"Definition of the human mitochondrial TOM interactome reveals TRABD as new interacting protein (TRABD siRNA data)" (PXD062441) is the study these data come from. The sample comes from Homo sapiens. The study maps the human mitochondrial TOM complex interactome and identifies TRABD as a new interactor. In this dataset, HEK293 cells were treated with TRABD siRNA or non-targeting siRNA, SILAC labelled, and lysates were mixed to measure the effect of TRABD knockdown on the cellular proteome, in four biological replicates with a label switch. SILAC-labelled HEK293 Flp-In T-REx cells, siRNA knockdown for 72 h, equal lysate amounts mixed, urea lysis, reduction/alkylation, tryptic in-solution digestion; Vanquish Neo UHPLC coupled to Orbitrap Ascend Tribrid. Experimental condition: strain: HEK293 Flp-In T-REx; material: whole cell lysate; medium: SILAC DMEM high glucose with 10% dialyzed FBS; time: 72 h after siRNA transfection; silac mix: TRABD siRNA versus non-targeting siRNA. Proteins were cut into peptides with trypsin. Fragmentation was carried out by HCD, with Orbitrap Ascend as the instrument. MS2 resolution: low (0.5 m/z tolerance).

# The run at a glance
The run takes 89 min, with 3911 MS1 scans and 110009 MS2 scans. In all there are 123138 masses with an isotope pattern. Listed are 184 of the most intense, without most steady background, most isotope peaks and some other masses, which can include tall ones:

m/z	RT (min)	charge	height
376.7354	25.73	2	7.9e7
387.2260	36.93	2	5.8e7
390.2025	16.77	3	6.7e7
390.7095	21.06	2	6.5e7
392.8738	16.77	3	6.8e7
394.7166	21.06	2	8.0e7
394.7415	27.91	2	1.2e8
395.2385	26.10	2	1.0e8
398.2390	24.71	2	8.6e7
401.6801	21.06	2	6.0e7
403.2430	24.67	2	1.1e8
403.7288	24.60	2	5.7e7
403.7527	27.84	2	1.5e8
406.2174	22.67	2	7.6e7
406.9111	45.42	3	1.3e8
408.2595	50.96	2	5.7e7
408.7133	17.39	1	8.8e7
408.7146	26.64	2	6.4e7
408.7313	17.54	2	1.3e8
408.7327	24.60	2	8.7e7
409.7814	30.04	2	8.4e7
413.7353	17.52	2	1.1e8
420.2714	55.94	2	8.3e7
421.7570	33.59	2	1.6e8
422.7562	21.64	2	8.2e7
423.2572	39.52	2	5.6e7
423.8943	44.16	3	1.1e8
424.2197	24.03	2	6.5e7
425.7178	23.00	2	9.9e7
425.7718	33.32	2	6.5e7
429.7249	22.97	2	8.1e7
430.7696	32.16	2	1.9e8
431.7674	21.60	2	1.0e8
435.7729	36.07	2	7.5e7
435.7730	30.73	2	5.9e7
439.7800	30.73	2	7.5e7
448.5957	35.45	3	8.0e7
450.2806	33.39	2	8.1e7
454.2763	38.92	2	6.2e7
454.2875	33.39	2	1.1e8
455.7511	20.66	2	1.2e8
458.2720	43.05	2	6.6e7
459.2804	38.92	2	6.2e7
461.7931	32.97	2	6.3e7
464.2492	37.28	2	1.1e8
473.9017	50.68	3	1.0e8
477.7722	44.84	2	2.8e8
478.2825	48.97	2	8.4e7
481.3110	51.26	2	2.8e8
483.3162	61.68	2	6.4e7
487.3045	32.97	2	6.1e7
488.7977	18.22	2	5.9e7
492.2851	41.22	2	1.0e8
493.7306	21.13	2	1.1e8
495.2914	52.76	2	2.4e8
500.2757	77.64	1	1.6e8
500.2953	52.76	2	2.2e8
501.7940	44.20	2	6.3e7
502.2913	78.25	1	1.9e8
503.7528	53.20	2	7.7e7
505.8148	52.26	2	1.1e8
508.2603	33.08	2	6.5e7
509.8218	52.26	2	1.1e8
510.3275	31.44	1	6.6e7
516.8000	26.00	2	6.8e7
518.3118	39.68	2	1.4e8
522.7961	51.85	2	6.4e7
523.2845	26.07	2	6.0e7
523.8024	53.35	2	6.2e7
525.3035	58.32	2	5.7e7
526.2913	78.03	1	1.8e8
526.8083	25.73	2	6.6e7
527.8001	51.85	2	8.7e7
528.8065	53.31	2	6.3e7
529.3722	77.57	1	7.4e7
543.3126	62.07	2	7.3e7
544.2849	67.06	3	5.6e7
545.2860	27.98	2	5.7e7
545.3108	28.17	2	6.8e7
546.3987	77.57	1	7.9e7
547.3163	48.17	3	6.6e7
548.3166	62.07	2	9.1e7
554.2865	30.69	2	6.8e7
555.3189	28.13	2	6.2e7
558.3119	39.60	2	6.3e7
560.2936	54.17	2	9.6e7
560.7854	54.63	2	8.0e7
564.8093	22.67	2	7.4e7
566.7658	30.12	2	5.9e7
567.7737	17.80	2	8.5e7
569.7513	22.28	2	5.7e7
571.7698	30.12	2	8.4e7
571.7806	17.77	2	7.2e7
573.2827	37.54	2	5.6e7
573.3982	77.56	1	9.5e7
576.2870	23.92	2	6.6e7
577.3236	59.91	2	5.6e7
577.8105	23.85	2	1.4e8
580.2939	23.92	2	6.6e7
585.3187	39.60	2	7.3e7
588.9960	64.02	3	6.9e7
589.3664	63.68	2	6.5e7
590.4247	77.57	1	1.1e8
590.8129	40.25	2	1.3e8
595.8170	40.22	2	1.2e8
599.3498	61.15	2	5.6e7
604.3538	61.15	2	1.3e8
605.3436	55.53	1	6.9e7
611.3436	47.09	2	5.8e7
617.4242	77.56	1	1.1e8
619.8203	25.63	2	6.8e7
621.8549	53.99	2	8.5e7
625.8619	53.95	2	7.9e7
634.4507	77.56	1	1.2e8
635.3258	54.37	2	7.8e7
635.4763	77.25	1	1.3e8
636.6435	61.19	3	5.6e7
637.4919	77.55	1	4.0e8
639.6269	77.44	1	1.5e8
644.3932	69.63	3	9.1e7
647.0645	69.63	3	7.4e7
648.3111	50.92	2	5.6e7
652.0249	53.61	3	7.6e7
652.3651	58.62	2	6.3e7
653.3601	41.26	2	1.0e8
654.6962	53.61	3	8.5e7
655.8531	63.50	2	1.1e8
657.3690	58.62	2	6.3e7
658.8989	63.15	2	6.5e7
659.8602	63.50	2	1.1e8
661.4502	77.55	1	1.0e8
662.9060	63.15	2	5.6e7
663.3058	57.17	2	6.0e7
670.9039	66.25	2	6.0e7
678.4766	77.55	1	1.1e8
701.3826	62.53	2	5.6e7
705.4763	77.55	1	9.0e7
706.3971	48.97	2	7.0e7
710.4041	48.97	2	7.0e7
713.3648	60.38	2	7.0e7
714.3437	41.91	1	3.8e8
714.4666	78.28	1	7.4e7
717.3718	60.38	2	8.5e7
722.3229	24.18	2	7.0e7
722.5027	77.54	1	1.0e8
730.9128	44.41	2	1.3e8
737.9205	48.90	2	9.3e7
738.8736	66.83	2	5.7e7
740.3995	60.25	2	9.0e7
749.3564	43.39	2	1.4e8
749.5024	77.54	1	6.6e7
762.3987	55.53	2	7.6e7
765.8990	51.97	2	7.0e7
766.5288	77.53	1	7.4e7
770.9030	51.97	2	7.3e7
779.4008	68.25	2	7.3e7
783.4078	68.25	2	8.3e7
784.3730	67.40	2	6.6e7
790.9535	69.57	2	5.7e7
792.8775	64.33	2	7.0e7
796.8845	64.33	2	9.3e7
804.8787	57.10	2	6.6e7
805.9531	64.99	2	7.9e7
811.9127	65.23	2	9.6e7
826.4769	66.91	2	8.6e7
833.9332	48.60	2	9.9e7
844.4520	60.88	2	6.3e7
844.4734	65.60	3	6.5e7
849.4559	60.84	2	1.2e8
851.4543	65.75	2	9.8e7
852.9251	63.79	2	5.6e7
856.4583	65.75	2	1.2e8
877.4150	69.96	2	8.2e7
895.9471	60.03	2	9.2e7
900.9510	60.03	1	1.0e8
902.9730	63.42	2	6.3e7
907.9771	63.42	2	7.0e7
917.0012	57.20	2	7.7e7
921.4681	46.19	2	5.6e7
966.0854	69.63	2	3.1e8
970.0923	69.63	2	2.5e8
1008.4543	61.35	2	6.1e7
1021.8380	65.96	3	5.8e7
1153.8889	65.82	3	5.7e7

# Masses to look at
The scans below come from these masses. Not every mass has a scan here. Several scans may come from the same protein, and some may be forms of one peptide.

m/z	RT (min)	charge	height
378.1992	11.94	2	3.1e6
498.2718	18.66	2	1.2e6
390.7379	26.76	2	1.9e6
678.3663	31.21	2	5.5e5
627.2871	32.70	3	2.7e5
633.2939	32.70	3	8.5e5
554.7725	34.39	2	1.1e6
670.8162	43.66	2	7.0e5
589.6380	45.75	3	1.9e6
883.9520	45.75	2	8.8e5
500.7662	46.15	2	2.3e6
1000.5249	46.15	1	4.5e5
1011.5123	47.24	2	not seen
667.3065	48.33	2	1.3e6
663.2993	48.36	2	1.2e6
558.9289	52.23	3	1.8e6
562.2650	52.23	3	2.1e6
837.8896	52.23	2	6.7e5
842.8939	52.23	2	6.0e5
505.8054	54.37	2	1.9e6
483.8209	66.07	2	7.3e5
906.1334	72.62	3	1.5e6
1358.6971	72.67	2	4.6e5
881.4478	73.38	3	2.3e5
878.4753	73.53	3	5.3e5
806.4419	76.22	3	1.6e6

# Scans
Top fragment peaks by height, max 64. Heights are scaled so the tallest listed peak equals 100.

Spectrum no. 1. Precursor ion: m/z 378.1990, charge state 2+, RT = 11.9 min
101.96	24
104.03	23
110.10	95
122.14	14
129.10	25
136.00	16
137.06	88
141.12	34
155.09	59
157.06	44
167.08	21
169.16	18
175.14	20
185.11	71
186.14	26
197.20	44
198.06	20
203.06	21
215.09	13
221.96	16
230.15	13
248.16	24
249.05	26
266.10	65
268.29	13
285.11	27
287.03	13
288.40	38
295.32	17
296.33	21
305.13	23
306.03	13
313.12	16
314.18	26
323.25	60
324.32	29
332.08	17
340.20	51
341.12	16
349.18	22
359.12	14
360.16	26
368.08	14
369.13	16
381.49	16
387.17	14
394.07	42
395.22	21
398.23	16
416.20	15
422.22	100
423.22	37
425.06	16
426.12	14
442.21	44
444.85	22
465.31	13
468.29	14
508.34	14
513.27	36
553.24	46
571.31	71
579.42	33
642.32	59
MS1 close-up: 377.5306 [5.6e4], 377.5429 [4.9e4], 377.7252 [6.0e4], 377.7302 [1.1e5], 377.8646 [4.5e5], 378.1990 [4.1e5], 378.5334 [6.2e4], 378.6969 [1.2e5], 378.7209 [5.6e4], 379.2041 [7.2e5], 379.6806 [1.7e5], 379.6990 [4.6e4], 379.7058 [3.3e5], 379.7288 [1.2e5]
Putative peptide: LAEGAER[Label:13C(6)15N(4)]
Estimated probability: 0.98
Peak labels: y4 (442.21) | y5 (571.31) | y6 (642.32) | a2 (157.06) | b2-18 or y1-18 (167.08) | y1 or b2 (185.11) | y2 or b3 (314.18) | precursor-18(2+) (369.13)

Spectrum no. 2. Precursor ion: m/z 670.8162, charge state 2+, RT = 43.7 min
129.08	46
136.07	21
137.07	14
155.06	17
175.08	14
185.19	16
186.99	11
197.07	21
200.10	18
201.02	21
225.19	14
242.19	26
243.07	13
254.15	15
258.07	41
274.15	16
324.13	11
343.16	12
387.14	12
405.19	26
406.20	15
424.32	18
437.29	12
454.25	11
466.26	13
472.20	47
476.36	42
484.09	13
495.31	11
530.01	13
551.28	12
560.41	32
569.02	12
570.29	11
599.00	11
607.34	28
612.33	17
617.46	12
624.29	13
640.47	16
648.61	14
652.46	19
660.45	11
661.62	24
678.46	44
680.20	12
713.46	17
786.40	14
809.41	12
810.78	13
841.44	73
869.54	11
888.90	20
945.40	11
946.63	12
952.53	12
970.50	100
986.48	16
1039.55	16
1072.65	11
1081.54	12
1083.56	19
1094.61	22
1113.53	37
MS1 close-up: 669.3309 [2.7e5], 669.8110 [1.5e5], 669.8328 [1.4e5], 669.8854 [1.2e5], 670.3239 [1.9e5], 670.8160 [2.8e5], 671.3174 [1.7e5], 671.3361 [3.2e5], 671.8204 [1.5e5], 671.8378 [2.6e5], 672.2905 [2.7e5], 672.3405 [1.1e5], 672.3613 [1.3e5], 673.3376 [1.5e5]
Putative peptide: GAEIEYAMAYSK[Label:13C(6)15N(2)]
Estimated probability: 0.99
Peak labels: y1 (155.06) | y2 (242.19) | y3 (405.19) | y4 (476.36) | y5 (607.34) | y6 (678.46) | y7 (841.44) | y8 (970.50) | y9 (1083.56) | b2 (129.08) | b3 (258.07) | y2-17 (225.19) | b10-18 (1081.54) | a4 (343.16) | a5 (472.20) | imm. Y (136.07)

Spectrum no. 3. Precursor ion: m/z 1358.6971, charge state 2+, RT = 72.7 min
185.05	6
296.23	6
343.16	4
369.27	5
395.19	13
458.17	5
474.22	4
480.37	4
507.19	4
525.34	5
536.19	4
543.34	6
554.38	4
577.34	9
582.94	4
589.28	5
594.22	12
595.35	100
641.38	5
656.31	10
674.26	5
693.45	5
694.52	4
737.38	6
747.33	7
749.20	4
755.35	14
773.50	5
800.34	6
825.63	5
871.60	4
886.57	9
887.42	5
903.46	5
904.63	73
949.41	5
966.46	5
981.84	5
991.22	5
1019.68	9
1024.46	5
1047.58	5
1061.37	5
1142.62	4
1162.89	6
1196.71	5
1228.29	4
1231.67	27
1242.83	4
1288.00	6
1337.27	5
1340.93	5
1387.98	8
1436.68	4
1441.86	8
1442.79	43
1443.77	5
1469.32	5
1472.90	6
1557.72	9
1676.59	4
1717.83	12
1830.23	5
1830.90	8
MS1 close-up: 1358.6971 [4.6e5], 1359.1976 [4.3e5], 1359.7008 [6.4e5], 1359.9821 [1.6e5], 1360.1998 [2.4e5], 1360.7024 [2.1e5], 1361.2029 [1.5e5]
Putative peptide: VLLSIC[Carbamidomethyl]SLLC[Carbamidomethyl]DPNPDDPLVPEIAR[Label:13C(6)15N(4)]
Estimated probability: 0.99
Peak labels: y1 (185.05) | y3 (369.27) | y5 (595.35) | y8 (904.63) | y9 (1019.68) | y11 (1231.67) | y13 (1442.79) | y14 (1557.72) | y15 (1717.83) | y16 (1830.90) | b7 (773.50) | b8 (886.57) | y4-18 (480.37) | y5-18 (577.34) | b4-18 (395.19) | b7-18 (755.35) | b10-17 (1142.62) | b8 M+1 (887.42) | y13 M+1 (1443.77)

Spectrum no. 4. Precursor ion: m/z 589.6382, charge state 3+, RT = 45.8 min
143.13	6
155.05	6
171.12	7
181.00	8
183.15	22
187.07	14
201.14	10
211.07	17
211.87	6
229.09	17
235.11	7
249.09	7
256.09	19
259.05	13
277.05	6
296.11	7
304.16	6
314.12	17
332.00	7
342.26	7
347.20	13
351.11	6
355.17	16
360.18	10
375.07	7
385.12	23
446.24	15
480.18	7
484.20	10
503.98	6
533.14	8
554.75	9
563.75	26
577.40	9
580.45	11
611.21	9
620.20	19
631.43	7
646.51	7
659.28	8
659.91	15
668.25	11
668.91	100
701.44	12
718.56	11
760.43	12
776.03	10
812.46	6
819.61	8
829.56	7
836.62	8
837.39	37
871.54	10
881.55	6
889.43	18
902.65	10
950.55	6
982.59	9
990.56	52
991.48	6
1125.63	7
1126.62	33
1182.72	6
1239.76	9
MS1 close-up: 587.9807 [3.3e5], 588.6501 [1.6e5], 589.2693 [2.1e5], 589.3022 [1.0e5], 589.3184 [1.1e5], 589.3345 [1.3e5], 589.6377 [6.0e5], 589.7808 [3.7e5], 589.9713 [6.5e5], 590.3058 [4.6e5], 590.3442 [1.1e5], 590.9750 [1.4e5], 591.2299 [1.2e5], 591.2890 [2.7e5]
Putative peptide: ESDVPLK[Label:13C(6)15N(2)]TEEFEVTK[Label:13C(6)15N(2)]
Estimated probability: 0.99
Peak labels: y1 (155.05) | y2 (256.09) | y3 (355.17) | y4 (484.20) | y5 (631.43) | y6 (760.43) | y7 (889.43) | y8 (990.56) | y9 (1126.62) | y9(2+) (563.75) | y10 (1239.76) | y10(2+) (620.20) | y11(2+) (668.91) | y11(3+) (446.24) | y12(2+) (718.56) | y13(2+) (776.03) | y14(2+) (819.61) | b3 (332.00) | y11-18(2+) (659.91) | b3-18 (314.12) | a3 (304.16) | y8 M+1 (991.48)

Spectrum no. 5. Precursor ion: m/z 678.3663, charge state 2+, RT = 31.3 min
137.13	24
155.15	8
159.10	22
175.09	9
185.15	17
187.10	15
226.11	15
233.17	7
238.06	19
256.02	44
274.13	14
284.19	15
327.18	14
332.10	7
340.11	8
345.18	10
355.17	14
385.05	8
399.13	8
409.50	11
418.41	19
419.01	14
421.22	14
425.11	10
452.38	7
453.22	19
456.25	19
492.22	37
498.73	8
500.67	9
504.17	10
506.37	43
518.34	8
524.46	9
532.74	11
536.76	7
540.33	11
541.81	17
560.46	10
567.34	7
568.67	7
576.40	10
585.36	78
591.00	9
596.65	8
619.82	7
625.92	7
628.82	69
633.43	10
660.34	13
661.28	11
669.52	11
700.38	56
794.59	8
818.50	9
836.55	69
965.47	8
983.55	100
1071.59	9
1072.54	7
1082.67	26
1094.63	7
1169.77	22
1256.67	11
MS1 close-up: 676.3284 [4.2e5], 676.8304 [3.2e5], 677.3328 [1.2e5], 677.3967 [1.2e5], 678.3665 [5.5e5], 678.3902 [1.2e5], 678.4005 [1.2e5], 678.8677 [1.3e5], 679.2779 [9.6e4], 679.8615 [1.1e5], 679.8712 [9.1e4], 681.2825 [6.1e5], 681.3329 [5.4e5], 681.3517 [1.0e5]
Putative peptide: VSSVFK[Label:13C(6)15N(2)]DEATVR[Label:13C(6)15N(4)]
Estimated probability: 0.99
Peak labels: y1 (185.15) | y2 (284.19) | y4 (456.25) | y5 (585.36) | y6 (700.38) | y7 (836.55) | y7(2+) (419.01) | y8 (983.55) | y9 (1082.67) | y9(2+) (541.81) | y10 (1169.77) | y11 (1256.67) | y11(2+) (628.82) | b2 (187.10) | b3 (274.13) | b10 (1072.54) | b10(2+) (536.76) | y5-18 (567.34) | y7-18 (818.50) | y8-18 (965.47) | y11-18(2+) (619.82) | b3-18 (256.02) | b4-18 (355.17) | a2 (159.10) | a4 (345.18) | y8(2+) or a5 (492.22) | precursor-18(2+) (669.52)

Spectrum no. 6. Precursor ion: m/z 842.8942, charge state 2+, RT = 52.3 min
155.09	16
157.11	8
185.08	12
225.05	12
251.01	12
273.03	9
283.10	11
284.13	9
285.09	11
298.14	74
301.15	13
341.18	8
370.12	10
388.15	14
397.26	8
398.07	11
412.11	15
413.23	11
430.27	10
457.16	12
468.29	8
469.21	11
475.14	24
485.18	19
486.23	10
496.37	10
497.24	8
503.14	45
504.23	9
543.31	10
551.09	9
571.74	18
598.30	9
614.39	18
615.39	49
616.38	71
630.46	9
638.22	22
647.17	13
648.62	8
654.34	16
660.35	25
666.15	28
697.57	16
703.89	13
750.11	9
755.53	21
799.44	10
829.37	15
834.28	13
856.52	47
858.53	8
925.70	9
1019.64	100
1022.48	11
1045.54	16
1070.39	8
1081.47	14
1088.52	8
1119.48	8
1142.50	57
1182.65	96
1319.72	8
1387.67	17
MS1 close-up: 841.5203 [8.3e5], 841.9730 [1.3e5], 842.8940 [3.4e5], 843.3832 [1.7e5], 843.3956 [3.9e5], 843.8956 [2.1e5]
Putative peptide: DYSHYYTTIQDLR[Label:13C(6)15N(4)]
Estimated probability: 0.99
Peak labels: y1 (185.08) | y2 (298.14) | y5 (654.34) | y6 (755.53) | y7 (856.52) | y8 (1019.64) | y9 (1182.65) | y10 (1319.72) | y10(2+) (660.35) | y11(2+) (703.89) | b4 (503.14) | b5 (666.15) | b6 (829.37) | b11 (1387.67) | b4-18 (485.18) | b5-18 (648.62) | a2 (251.01) | a4 (475.14) | a5 (638.22) | b4 M+1 (504.23)

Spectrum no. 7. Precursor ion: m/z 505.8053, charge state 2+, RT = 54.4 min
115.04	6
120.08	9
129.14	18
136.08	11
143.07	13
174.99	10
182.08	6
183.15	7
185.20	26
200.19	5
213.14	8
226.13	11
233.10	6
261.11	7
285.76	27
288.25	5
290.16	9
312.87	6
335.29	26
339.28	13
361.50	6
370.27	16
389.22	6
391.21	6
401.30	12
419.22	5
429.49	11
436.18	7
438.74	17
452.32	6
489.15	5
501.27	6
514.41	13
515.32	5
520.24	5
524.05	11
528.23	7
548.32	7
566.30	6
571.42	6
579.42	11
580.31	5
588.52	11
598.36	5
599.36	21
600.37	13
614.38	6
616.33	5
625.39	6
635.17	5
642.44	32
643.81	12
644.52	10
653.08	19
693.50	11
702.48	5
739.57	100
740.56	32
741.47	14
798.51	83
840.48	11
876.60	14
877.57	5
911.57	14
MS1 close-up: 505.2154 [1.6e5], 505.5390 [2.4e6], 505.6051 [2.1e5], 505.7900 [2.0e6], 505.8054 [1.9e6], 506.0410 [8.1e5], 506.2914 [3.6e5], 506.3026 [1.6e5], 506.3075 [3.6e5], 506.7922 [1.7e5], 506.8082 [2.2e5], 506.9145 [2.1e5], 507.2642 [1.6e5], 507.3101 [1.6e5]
Putative peptide: VLGVNVMLR[Label:13C(6)15N(4)]
Estimated probability: 0.99
Peak labels: y5 (642.44) | y6 (741.47) | y7 (798.51) | y8 (911.57) | b2 (213.14) | y5-17 (625.39) | y1 or a2 (185.20)

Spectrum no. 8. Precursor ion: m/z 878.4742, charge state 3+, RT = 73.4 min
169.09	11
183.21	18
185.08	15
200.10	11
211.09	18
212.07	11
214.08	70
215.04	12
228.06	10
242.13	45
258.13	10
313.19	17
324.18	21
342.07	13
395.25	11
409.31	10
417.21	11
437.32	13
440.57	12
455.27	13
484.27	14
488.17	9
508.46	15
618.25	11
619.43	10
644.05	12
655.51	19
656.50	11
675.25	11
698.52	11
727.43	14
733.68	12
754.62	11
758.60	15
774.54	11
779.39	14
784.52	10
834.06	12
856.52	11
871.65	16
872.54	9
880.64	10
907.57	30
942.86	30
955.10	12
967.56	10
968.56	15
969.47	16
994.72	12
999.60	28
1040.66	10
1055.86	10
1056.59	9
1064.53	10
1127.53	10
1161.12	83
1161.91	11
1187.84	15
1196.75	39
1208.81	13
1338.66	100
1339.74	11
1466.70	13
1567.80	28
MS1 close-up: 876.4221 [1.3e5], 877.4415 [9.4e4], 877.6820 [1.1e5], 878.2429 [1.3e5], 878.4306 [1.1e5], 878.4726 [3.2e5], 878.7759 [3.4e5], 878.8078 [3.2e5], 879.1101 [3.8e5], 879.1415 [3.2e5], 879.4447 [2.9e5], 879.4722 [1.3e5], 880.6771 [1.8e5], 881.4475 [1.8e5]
Putative peptide: [Carbamidomethyl]-ALAPLLLAFVTKPNSALESC[Carbamidomethyl]SFAR
Estimated probability: 0.45
Peak labels: y6 (727.43) | y7 (856.52) | y8 (969.47) | y9 (1040.66) | y10 (1127.53) | y12 (1338.66) | y13 (1466.70) | y14 (1567.80) | y14(2+) (784.52) | y15(2+) (834.06) | y16(2+) (907.57) | y17(2+) (942.86) | y18(2+) (999.60) | y21(2+) (1161.12) | y21(3+) (774.54) | y22(2+) (1196.75) | b2 (242.13) | b3 (313.19) | b9 (967.56) | y22-18(2+) (1187.84) | b17-18(2+) (880.64) | a2 (214.08) | y12 M+1 (1339.74)

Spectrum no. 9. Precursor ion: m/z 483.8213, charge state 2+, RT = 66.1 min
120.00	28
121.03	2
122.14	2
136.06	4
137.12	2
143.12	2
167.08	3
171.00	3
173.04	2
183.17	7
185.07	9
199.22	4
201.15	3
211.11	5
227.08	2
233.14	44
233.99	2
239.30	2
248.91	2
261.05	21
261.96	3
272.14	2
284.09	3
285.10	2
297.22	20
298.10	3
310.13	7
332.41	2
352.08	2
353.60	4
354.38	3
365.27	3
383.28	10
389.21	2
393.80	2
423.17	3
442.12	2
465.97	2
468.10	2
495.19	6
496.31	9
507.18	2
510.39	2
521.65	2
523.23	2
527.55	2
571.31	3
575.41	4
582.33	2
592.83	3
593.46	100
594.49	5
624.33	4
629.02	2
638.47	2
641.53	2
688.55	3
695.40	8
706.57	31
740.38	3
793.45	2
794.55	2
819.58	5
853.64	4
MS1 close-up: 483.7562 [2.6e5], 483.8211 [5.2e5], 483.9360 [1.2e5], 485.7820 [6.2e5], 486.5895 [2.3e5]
Putative peptide: FLLPIVVR[Label:13C(6)15N(4)]
Estimated probability: 0.99
Peak labels: y1 (185.07) | y2 (284.09) | y3 (383.28) | y4 (496.31) | y5 (593.46) | y5(2+) (297.22) | y6 (706.57) | y7 (819.58) | b2 (261.05) | y1-18 (167.08) | y3-18 (365.27) | a2 (233.14) | y5 M+1 (594.49)

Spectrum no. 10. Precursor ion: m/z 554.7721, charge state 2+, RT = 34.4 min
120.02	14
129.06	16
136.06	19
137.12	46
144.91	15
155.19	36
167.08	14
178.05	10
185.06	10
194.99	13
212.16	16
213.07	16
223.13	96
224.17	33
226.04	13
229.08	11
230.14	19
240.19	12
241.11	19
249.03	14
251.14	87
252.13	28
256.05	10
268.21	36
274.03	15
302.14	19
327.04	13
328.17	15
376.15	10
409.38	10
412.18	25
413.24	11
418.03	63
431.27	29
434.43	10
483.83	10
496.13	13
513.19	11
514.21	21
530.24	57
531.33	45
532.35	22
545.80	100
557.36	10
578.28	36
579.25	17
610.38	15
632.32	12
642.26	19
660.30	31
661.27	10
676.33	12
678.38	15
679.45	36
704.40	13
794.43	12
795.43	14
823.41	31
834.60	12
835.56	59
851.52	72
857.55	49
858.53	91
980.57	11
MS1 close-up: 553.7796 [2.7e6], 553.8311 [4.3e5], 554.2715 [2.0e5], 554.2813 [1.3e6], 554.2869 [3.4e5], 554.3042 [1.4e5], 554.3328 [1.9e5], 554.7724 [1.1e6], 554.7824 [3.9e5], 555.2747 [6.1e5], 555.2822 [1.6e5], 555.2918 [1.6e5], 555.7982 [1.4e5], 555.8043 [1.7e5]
Putative peptide: QEGDTFYIK[Label:13C(6)15N(2)]
Estimated probability: 0.99
Peak labels: y1 (155.19) | y2 (268.21) | y3 (431.27) | y4 (578.28) | y5 (679.45) | y6 (794.43) | y7 (851.52) | y8 (980.57) | b6 (678.38) | y1-18 (137.12) | b2-18 (240.19) | b2-17 (241.11) | b4-18 (412.18) | b5-18 (513.19) | b5-17 (514.21) | b6-18 (660.30) | b7-18 (823.41) | a2 (230.14) | precursor-18(2+) (545.80) | imm. F (120.02) | imm. Y (136.06) | y4 M+1 (579.25)

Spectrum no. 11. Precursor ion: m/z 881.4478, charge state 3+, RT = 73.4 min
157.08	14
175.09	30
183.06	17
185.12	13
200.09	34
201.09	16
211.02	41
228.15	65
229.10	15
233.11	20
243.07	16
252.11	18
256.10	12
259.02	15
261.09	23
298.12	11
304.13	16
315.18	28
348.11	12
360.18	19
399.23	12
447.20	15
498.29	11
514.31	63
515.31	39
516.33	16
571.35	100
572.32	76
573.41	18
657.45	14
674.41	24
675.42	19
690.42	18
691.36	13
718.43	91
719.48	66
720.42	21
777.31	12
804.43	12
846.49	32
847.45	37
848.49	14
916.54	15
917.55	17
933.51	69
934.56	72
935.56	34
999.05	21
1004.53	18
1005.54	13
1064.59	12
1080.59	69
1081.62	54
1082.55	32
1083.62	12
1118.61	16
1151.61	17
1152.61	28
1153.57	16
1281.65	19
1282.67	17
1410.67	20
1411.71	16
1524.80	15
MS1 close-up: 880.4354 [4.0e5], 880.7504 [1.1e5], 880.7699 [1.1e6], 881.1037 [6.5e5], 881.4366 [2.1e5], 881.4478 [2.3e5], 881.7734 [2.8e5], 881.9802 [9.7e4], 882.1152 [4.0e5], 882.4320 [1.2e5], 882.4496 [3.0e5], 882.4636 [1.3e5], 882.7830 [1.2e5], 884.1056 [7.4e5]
Putative peptide: AIANLYGPLMALNHMVQQDYFPK[Label:13C(6)15N(2)]
Estimated probability: 0.70
Peak labels: y2 (252.11) | y3 (399.23) | y3(2+) (200.09) | y7 (933.51) | y17(2+) (999.05) | y18(2+) (1080.59) | b2 (185.12) | b3 (256.10) | b16-18(2+) (846.49) | a2 (157.08) | a3 (228.15)

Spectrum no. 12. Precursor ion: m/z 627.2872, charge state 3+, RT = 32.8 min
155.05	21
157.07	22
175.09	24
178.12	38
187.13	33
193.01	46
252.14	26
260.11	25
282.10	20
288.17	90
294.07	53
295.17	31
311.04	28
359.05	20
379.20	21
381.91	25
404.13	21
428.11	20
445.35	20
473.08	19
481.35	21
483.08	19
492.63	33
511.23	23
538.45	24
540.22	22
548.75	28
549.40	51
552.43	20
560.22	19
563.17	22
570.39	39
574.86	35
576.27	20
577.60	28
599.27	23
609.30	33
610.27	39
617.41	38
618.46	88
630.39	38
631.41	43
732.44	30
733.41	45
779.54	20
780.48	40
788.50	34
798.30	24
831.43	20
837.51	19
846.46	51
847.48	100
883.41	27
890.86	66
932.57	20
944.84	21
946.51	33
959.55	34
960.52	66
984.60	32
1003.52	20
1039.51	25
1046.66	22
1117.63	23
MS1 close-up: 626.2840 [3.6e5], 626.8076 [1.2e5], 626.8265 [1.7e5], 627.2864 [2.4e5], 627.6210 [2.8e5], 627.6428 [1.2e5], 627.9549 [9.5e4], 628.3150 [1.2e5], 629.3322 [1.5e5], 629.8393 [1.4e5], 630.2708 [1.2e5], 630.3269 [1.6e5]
Putative peptide: VGEEFEEQTVDGRPC[Carbamidomethyl]K
Estimated probability: 0.90
Peak labels: y3 (404.13) | y4 (560.22) | y5 (617.41) | y6 (732.44) | y7 (831.43) | y8 (932.57) | y12(2+) (733.41) | y13(2+) (798.30) | y15(2+) (890.86) | b2 (157.07) | b10(2+) (574.86) | y5-18 (599.27)

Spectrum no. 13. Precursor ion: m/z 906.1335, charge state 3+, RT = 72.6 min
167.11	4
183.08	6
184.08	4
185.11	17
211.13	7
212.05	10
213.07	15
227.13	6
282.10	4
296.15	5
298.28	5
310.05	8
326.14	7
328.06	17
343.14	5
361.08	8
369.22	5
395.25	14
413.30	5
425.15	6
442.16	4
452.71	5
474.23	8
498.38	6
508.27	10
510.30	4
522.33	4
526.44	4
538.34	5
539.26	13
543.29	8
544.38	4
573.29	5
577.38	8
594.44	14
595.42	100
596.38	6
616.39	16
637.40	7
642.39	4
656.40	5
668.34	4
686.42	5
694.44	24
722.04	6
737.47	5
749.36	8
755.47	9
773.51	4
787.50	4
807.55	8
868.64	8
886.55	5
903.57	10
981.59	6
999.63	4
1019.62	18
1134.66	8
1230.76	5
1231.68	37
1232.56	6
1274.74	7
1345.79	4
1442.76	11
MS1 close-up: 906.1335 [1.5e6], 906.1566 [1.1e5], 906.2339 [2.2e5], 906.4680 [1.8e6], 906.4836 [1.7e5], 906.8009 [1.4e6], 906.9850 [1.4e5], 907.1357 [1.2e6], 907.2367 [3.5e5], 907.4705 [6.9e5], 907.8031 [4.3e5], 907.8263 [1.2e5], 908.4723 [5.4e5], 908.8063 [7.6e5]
The same neutral mass as scan 3, at another charge and at about the same time. Recurring here: scan 3's b7, y1, y3, y5, y9, y11 and y13.
Putative peptide: VLLSIC[Carbamidomethyl]SLLC[Carbamidomethyl]DPNPDDPLVPEIAR[Label:13C(6)15N(4)]
Estimated probability: 0.99
Peak labels: y1 (185.11) | y3 (369.22) | y5 (595.42) | y6 (694.44) | y7 (807.55) | y9 (1019.62) | y9(2+) (510.30) | y10 (1134.66) | y11 (1231.68) | y11(2+) (616.39) | y12 (1345.79) | y13 (1442.76) | y13(2+) (722.04) | b2 (213.07) | b3 (326.14) | b4 (413.30) | b5 (526.44) | b6 (686.42) | b7 (773.51) | b9 (999.63) | b11 (1274.74) | y1-18 (167.11) | y5-18 (577.38) | b4-18 (395.25) | b6-18 (668.34) | b7-18 (755.47) | b9-18 (981.59) | y5 M+1 (596.38) | y11 M+1 (1232.56)

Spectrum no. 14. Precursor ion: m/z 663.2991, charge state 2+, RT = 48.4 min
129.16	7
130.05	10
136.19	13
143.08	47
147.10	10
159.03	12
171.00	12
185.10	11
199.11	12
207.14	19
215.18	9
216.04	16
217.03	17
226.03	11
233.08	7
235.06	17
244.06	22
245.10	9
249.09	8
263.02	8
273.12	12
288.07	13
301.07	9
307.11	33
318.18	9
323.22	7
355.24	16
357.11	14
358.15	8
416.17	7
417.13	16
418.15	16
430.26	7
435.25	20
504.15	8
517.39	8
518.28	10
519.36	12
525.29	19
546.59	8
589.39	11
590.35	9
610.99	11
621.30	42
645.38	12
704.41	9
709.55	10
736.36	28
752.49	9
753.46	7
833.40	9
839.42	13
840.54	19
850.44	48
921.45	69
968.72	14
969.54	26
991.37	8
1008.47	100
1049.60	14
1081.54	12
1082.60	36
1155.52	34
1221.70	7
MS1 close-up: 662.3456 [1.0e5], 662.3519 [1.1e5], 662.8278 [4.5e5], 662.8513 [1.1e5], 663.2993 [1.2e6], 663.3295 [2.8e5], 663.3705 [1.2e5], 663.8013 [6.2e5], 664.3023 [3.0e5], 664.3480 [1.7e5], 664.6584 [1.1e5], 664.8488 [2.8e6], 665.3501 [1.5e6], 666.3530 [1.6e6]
Putative peptide: GLFSANDWQC[Carbamidomethyl]K
Estimated probability: 0.99
Peak labels: y1 (147.10) | y2 (307.11) | y3 (435.25) | y4 (621.30) | y5 (736.36) | y6 (850.44) | y7 (921.45) | y8 (1008.47) | y9 (1155.52) | b3 (318.18) | y1-18 (129.16) | y6-17 (833.40) | a2 (143.08) | imm. W (159.03)

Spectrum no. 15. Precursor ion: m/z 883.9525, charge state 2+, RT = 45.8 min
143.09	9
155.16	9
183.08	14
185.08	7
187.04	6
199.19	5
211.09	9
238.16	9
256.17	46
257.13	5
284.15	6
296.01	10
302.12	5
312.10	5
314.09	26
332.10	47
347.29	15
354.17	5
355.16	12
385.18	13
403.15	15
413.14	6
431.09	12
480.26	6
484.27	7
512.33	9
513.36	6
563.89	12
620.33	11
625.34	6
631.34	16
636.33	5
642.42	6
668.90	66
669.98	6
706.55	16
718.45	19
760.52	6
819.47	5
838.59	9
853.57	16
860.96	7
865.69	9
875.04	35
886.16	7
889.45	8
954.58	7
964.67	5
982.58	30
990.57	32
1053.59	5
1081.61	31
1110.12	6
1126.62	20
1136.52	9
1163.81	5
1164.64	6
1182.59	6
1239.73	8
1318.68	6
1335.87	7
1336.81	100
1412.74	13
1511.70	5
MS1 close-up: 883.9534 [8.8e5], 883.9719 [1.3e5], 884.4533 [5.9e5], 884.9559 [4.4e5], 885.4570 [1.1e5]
The same neutral mass as scan 4, in a different charge state and at about the same time. Recurring here: that scan's y8, y9, y9(2+), y10, y10(2+), y11(2+), y12(2+) and y14(2+).
Putative peptide: ESDVPLK[Label:13C(6)15N(2)]TEEFEVTK[Label:13C(6)15N(2)]
Estimated probability: 0.99
Peak labels: y1 (155.16) | y2 (256.17) | y3 (355.16) | y4 (484.27) | y5 (631.34) | y7 (889.45) | y8 (990.57) | y9 (1126.62) | y9(2+) (563.89) | y10 (1239.73) | y10(2+) (620.33) | y11 (1336.81) | y11(2+) (668.90) | y12(2+) (718.45) | y14(2+) (819.47) | b3 (332.10) | b4 (431.09) | b10 (1136.52) | b11(2+) (642.42) | b12 (1412.74) | b13 (1511.70) | y2-18 (238.16) | y11-18 (1318.68) | b2-18 (199.19) | b3-18 (314.09) | b4-18 (413.14) | a4 (403.15) | precursor-18(2+) (875.04)

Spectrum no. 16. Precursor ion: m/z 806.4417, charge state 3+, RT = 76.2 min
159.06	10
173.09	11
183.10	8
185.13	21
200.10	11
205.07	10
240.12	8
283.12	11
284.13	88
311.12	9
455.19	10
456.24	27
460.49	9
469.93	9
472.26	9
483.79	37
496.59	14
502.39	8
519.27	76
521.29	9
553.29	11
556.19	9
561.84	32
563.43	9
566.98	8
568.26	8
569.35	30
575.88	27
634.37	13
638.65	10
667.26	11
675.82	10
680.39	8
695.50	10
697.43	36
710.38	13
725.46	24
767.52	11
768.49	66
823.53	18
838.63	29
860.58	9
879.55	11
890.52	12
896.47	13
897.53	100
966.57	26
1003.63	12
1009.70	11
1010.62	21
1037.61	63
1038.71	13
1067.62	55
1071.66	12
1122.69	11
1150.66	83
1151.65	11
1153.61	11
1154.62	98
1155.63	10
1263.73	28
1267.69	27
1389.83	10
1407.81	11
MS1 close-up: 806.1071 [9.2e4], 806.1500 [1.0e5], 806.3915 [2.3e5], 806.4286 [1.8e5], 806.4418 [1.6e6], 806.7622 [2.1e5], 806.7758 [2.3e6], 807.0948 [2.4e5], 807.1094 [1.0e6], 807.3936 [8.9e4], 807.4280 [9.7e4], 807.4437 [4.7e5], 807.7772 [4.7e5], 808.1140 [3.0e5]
Putative peptide: FGAQLAHIQALISGIEAQLGDVR[Label:13C(6)15N(4)]
Estimated probability: 0.99
Peak labels: y1 (185.13) | y2 (284.13) | y4 (456.24) | y5 (569.35) | y6 (697.43) | y7 (768.49) | y8 (897.53) | y9 (1010.62) | y10 (1067.62) | y11 (1154.62) | y12 (1267.69) | y12(2+) (634.37) | y20(2+) (1071.66) | b2 (205.07) | b7 (725.46) | b9 (966.57) | b9(2+) (483.79) | b10 (1037.61) | b10(2+) (519.27) | b11 (1150.66) | b11(2+) (575.88) | b12 (1263.73) | b13(2+) (675.82) | b14 (1407.81) | y6-17 (680.39) | y8-18 (879.55) | b11-18(2+) (566.98) | b14-18 (1389.83) | b14-18(2+) (695.50) | b10 M+1 (1038.71) | b11 M+1 (1151.65) | y11 M+1 (1155.63)

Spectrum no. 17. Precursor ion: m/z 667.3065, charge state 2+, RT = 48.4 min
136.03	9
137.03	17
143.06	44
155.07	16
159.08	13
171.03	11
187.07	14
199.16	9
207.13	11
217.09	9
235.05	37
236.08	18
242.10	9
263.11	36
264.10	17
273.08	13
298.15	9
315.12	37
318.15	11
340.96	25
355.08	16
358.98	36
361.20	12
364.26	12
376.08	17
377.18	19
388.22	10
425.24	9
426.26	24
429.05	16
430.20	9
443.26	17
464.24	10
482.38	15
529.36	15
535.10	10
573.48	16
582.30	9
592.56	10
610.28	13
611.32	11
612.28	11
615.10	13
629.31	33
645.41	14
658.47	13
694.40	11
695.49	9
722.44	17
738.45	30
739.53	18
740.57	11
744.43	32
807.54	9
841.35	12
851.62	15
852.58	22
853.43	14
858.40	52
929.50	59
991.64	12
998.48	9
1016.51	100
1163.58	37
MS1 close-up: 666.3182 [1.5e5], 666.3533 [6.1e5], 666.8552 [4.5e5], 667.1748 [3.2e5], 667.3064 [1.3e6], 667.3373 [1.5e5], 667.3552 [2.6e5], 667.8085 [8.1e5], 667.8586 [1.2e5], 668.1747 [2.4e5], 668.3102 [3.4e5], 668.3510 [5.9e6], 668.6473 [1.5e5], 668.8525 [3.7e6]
Against scan 14, the neutral mass is about 8.01 Da heavier. Shared peaks include that scan's b3. Moved by the same mass: scan 14's y1 to 155.07, y2 to 315.12, y3 to 443.26, y4 to 629.31, y5 to 744.43.
Putative peptide: GLFSANDWQC[Carbamidomethyl]K[Label:13C(6)15N(2)]
Estimated probability: 0.99
Peak labels: y1 (155.07) | y2 (315.12) | y3 (443.26) | y4 (629.31) | y5 (744.43) | y6 (858.40) | y7 (929.50) | y8 (1016.51) | y9 (1163.58) | y9(2+) (582.30) | b2 (171.03) | b3 (318.15) | y2-17 (298.15) | y3-18 (425.24) | y3-17 (426.26) | y4-17 (612.28) | y6-17 (841.35) | y8-18 (998.48) | a2 (143.06) | a4 (377.18) | precursor-18(2+) (658.47) | imm. W (159.08)

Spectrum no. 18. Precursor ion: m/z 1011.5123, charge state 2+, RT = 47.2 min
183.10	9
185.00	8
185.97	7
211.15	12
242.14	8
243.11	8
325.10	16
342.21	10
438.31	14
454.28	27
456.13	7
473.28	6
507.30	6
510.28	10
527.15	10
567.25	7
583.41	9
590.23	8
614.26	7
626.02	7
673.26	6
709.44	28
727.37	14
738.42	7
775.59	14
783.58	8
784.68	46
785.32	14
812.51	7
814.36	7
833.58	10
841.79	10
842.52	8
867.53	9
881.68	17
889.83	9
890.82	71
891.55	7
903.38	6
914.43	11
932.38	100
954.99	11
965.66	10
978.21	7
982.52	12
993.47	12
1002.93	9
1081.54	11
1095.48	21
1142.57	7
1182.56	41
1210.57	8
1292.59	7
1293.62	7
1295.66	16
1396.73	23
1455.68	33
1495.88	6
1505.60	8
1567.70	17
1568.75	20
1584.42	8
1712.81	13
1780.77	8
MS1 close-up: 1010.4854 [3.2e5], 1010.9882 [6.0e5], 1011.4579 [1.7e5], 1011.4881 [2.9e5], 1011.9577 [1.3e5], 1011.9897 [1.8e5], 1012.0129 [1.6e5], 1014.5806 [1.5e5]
Putative peptide: GQVGGQVSVEVDSAPGTDLAK[Label:13C(6)15N(2)]
Estimated probability: 0.98
Peak labels: y4 (454.28) | y7 (709.44) | y9 (867.53) | y10 (982.52) | y11 (1081.54) | y12 (1210.57) | y14 (1396.73) | y15 (1495.88) | b4 (342.21) | b6 (527.15) | b17 (1568.75) | y13-17 (1292.59) | b4-17 (325.10) | b6-17 (510.28) | b14-18 (1295.66) | y13-17 M+1 (1293.62)

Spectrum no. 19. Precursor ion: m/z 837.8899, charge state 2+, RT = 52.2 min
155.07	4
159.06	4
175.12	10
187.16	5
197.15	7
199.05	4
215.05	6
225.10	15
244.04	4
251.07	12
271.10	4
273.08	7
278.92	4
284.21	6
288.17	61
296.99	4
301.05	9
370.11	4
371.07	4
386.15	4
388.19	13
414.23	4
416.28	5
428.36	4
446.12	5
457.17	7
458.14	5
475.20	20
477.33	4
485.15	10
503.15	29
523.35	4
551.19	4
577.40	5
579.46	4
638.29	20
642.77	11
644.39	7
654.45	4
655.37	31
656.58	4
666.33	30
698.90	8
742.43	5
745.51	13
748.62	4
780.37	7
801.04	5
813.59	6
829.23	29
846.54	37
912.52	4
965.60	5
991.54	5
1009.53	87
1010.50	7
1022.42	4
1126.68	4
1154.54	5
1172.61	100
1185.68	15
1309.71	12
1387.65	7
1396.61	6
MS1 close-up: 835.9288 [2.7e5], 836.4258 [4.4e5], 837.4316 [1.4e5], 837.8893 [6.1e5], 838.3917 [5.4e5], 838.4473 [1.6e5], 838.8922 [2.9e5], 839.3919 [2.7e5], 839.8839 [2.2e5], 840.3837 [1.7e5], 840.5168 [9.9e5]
Against scan 6, the neutral mass is about 10.01 Da lighter. Recurring here: that scan's b4, b5 and b11. Shifted by that mass: that scan's y1 to 175.12, y2 to 288.17, y5 to 644.39, y6 to 745.51, y7 to 846.54.
Putative peptide: DYSHYYTTIQDLR
Estimated probability: 0.99
Peak labels: y1 (175.12) | y2 (288.17) | y5 (644.39) | y6 (745.51) | y7 (846.54) | y8 (1009.53) | y9 (1172.61) | y10 (1309.71) | y10(2+) (655.37) | y11 (1396.61) | y11(2+) (698.90) | y12(2+) (780.37) | b2 (278.92) | b4 (503.15) | b5 (666.33) | b11 (1387.65) | y2-17 (271.10) | y3-17 (386.15) | y8-18 (991.54) | y9-18 (1154.54) | b4-18 (485.15) | b7-18 (912.52) | b9-18 (1126.68) | a2 (251.07) | a4 (475.20) | a5 (638.29) | y8 M+1 (1010.50)

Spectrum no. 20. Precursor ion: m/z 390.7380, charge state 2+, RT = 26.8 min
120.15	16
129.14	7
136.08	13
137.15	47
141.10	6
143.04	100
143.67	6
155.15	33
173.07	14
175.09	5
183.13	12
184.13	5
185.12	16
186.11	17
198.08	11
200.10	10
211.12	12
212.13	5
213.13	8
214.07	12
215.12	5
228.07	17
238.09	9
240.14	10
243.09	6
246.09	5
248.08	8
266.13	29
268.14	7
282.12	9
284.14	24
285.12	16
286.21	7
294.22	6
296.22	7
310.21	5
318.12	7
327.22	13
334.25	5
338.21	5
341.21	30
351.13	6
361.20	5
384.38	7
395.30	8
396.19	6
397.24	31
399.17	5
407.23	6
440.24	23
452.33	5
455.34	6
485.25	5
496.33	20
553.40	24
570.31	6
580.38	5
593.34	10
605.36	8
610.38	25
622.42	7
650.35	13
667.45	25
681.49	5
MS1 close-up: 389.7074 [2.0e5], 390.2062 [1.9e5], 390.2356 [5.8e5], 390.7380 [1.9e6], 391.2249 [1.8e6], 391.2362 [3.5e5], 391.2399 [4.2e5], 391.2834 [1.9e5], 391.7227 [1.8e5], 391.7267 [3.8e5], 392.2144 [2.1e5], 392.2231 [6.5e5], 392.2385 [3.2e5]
Putative peptide: LNLVGEK[Label:13C(6)15N(2)]
Estimated probability: 0.99
Peak labels: y1 (155.15) | y2 (284.14) | y5 (553.40) | y6 (667.45) | b2 (228.07) | y1-18 (137.15) | y2-18 (266.13) | y6-17 (650.35) | b2-17 (211.12) | a2 (200.10) | y3 or b3 (341.21) | y4 or b4 (440.24)

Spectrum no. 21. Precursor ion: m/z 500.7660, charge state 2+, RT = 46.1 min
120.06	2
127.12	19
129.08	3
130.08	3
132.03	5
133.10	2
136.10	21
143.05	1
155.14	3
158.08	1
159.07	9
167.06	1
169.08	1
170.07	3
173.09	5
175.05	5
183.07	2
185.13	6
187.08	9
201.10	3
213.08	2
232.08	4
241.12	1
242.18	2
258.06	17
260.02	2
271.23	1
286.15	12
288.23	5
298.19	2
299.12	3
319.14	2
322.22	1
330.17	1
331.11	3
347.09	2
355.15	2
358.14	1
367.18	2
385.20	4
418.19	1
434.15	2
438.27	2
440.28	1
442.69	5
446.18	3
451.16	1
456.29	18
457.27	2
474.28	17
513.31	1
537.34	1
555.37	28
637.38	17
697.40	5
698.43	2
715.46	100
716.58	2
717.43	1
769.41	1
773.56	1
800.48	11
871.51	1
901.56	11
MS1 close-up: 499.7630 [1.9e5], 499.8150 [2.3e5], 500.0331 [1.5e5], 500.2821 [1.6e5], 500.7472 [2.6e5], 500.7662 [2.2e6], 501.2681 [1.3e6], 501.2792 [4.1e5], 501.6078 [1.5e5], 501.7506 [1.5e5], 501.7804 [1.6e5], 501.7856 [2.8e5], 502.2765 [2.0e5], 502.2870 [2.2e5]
Putative peptide: VWC[Carbamidomethyl]VASLR[Label:13C(6)15N(4)]
Estimated probability: 0.99
Peak labels: y1 (185.13) | y3 (385.20) | y4 (456.29) | y5 (555.37) | y6 (715.46) | y7 (901.56) | b2 (286.15) | b3 (446.18) | y4-18 (438.27) | y6-18 (697.40) | a2 (258.06) | imm. W (159.07) | y4 M+1 (457.27) | y6 M+1 (716.58)

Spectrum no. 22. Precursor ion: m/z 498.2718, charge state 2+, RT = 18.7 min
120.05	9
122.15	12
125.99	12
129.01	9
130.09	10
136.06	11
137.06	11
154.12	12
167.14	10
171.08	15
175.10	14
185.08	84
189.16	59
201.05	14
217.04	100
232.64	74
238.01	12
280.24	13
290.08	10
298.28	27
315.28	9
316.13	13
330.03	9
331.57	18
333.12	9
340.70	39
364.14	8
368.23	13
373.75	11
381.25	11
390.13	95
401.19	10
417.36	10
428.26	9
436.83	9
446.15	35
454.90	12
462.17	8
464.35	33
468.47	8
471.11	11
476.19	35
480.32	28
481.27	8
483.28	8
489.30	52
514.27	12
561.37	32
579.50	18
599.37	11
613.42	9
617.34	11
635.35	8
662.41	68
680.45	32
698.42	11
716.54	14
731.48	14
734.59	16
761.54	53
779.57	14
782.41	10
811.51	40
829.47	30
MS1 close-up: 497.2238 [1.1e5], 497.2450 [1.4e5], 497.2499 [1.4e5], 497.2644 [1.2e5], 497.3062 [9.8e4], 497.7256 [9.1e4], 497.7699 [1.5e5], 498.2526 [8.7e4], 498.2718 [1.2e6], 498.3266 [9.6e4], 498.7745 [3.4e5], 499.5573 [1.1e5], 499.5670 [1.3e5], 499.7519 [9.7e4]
Putative peptide: SEVTDLR[Label:13C(6)15N(4)]R[Label:13C(6)15N(4)]
Estimated probability: 0.99
Peak labels: y1 (185.08) | y3 (464.35) | y4 (579.50) | y5 (680.45) | y5(2+) (340.70) | y6 (779.57) | y6(2+) (390.13) | y7(2+) (454.90) | b2 (217.04) | b3 (316.13) | b4 (417.36) | b7 (811.51) | y1-18 (167.14) | b3-18 (298.28) | b5-18 (514.27) | a2 (189.16) | precursor-18(2+) (489.30)

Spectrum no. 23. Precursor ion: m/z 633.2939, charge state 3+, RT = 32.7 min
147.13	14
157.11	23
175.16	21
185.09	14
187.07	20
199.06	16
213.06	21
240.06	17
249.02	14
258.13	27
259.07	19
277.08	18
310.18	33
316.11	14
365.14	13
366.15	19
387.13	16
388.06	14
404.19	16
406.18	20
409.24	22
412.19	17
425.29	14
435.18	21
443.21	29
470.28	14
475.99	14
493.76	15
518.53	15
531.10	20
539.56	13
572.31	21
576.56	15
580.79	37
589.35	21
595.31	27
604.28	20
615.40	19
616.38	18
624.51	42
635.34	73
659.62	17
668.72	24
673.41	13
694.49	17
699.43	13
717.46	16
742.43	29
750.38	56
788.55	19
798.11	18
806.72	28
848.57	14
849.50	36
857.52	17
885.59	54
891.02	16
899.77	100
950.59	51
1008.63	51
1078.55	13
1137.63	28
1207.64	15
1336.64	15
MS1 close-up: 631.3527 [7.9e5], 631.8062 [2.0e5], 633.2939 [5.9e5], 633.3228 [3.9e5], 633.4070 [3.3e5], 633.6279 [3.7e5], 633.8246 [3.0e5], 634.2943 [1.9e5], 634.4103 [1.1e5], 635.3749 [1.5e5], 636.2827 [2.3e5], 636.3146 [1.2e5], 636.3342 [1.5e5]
Relative to scan 12, this peptide measures about 18.02 Da heavier. Recurring here: that scan's b2. Moved by the same mass, divided by the ion's charge: scan 12's y5 to 635.34, y6 to 750.38, y7 to 849.50, y8 to 950.59, y12(2+) to 742.43.
Putative peptide: VGEEFEEQTVDGR[Label:13C(6)15N(4)]PC[Carbamidomethyl]K[Label:13C(6)15N(2)]
Estimated probability: 0.99
Peak labels: y3 (412.19) | y5 (635.34) | y6 (750.38) | y7 (849.50) | y7(2+) (425.29) | y8 (950.59) | y8(2+) (475.99) | y9 (1078.55) | y10 (1207.64) | y10(2+) (604.28) | y11 (1336.64) | y11(2+) (668.72) | y12(2+) (742.43) | y15(2+) (899.77) | b2 (157.11) | y15-18(2+) (891.02) | a3 (258.13)

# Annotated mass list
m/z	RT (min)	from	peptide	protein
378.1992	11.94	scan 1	LAEGAER[Label:13C(6)15N(4)]	COPB2
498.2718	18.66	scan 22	SEVTDLR[Label:13C(6)15N(4)]R[Label:13C(6)15N(4)]	KRT19 (or a close relative)
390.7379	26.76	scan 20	LNLVGEK[Label:13C(6)15N(2)]	TMA16
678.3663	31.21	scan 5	VSSVFK[Label:13C(6)15N(2)]DEATVR[Label:13C(6)15N(4)]	RANGAP1
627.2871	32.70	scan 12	VGEEFEEQTVDGRPC[Carbamidomethyl]K	CRABP2
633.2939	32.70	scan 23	VGEEFEEQTVDGR[Label:13C(6)15N(4)]PC[Carbamidomethyl]K[Label:13C(6)15N(2)]	CRABP2
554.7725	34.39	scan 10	QEGDTFYIK[Label:13C(6)15N(2)]	CRABP2
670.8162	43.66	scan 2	GAEIEYAMAYSK[Label:13C(6)15N(2)]	MYDGF
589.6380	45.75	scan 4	ESDVPLK[Label:13C(6)15N(2)]TEEFEVTK[Label:13C(6)15N(2)]	MYDGF
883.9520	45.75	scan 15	ESDVPLK[Label:13C(6)15N(2)]TEEFEVTK[Label:13C(6)15N(2)]	MYDGF
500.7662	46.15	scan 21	VWC[Carbamidomethyl]VASLR[Label:13C(6)15N(4)]	COPB2
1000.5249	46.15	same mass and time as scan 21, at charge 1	VWC[Carbamidomethyl]VASLR[Label:13C(6)15N(4)]	COPB2
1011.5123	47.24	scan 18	GQVGGQVSVEVDSAPGTDLAK[Label:13C(6)15N(2)]	KRT19 (or a close relative)
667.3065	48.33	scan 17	GLFSANDWQC[Carbamidomethyl]K[Label:13C(6)15N(2)]	ZRANB2
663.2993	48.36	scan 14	GLFSANDWQC[Carbamidomethyl]K	ZRANB2
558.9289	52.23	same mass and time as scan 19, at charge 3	DYSHYYTTIQDLR	KRT19 (or a close relative)
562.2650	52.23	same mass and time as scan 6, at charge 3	DYSHYYTTIQDLR[Label:13C(6)15N(4)]	KRT19 (or a close relative)
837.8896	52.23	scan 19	DYSHYYTTIQDLR	KRT19 (or a close relative)
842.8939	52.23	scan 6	DYSHYYTTIQDLR[Label:13C(6)15N(4)]	KRT19 (or a close relative)
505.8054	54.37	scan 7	VLGVNVMLR[Label:13C(6)15N(4)]	CRABP2
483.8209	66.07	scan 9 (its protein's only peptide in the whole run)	FLLPIVVR[Label:13C(6)15N(4)]	PPP4R1 (rests on one peptide)
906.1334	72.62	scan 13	VLLSIC[Carbamidomethyl]SLLC[Carbamidomethyl]DPNPDDPLVPEIAR[Label:13C(6)15N(4)]	UBE2D2 (or a close relative)
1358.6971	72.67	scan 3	VLLSIC[Carbamidomethyl]SLLC[Carbamidomethyl]DPNPDDPLVPEIAR[Label:13C(6)15N(4)]	UBE2D2 (or a close relative)
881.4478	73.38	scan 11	AIANLYGPLMALNHMVQQDYFPK[Label:13C(6)15N(2)] (uncertain)	RANGAP1, if the peptide is right
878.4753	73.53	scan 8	[Carbamidomethyl]-ALAPLLLAFVTKPNSALESC[Carbamidomethyl]SFAR (only a guess)	RANGAP1, if the peptide is right
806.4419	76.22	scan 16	FGAQLAHIQALISGIEAQLGDVR[Label:13C(6)15N(4)]	KRT19 (or a close relative)

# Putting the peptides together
- Scans 1 and 21: 2 peptides of Coatomer subunit beta' (COPB2, P35606). These scans cover residues 274-281 and 715-721 of its 906 residues.
- Scans 2, 4 and 15: 2 peptides of Myeloid-derived growth factor (MYDGF, Q969H8). These scans cover residues 114-125 and 131-145 of its 173 residues.
- Scans 6, 16, 18, 19 and 22: 4 peptides of Keratin, type I cytoskeletal 19 (KRT19, P08727). These scans cover residues 126-138, 227-247, 294-301 and 331-353 of its 400 residues. 1 of the peptides could also come from a close relative.
- Scans 7, 10, 12 and 23: 3 peptides of Cellular retinoic acid-binding protein 2 (CRABP2, P29373). These scans cover residues 22-30, 46-54 and 68-83 of its 138 residues.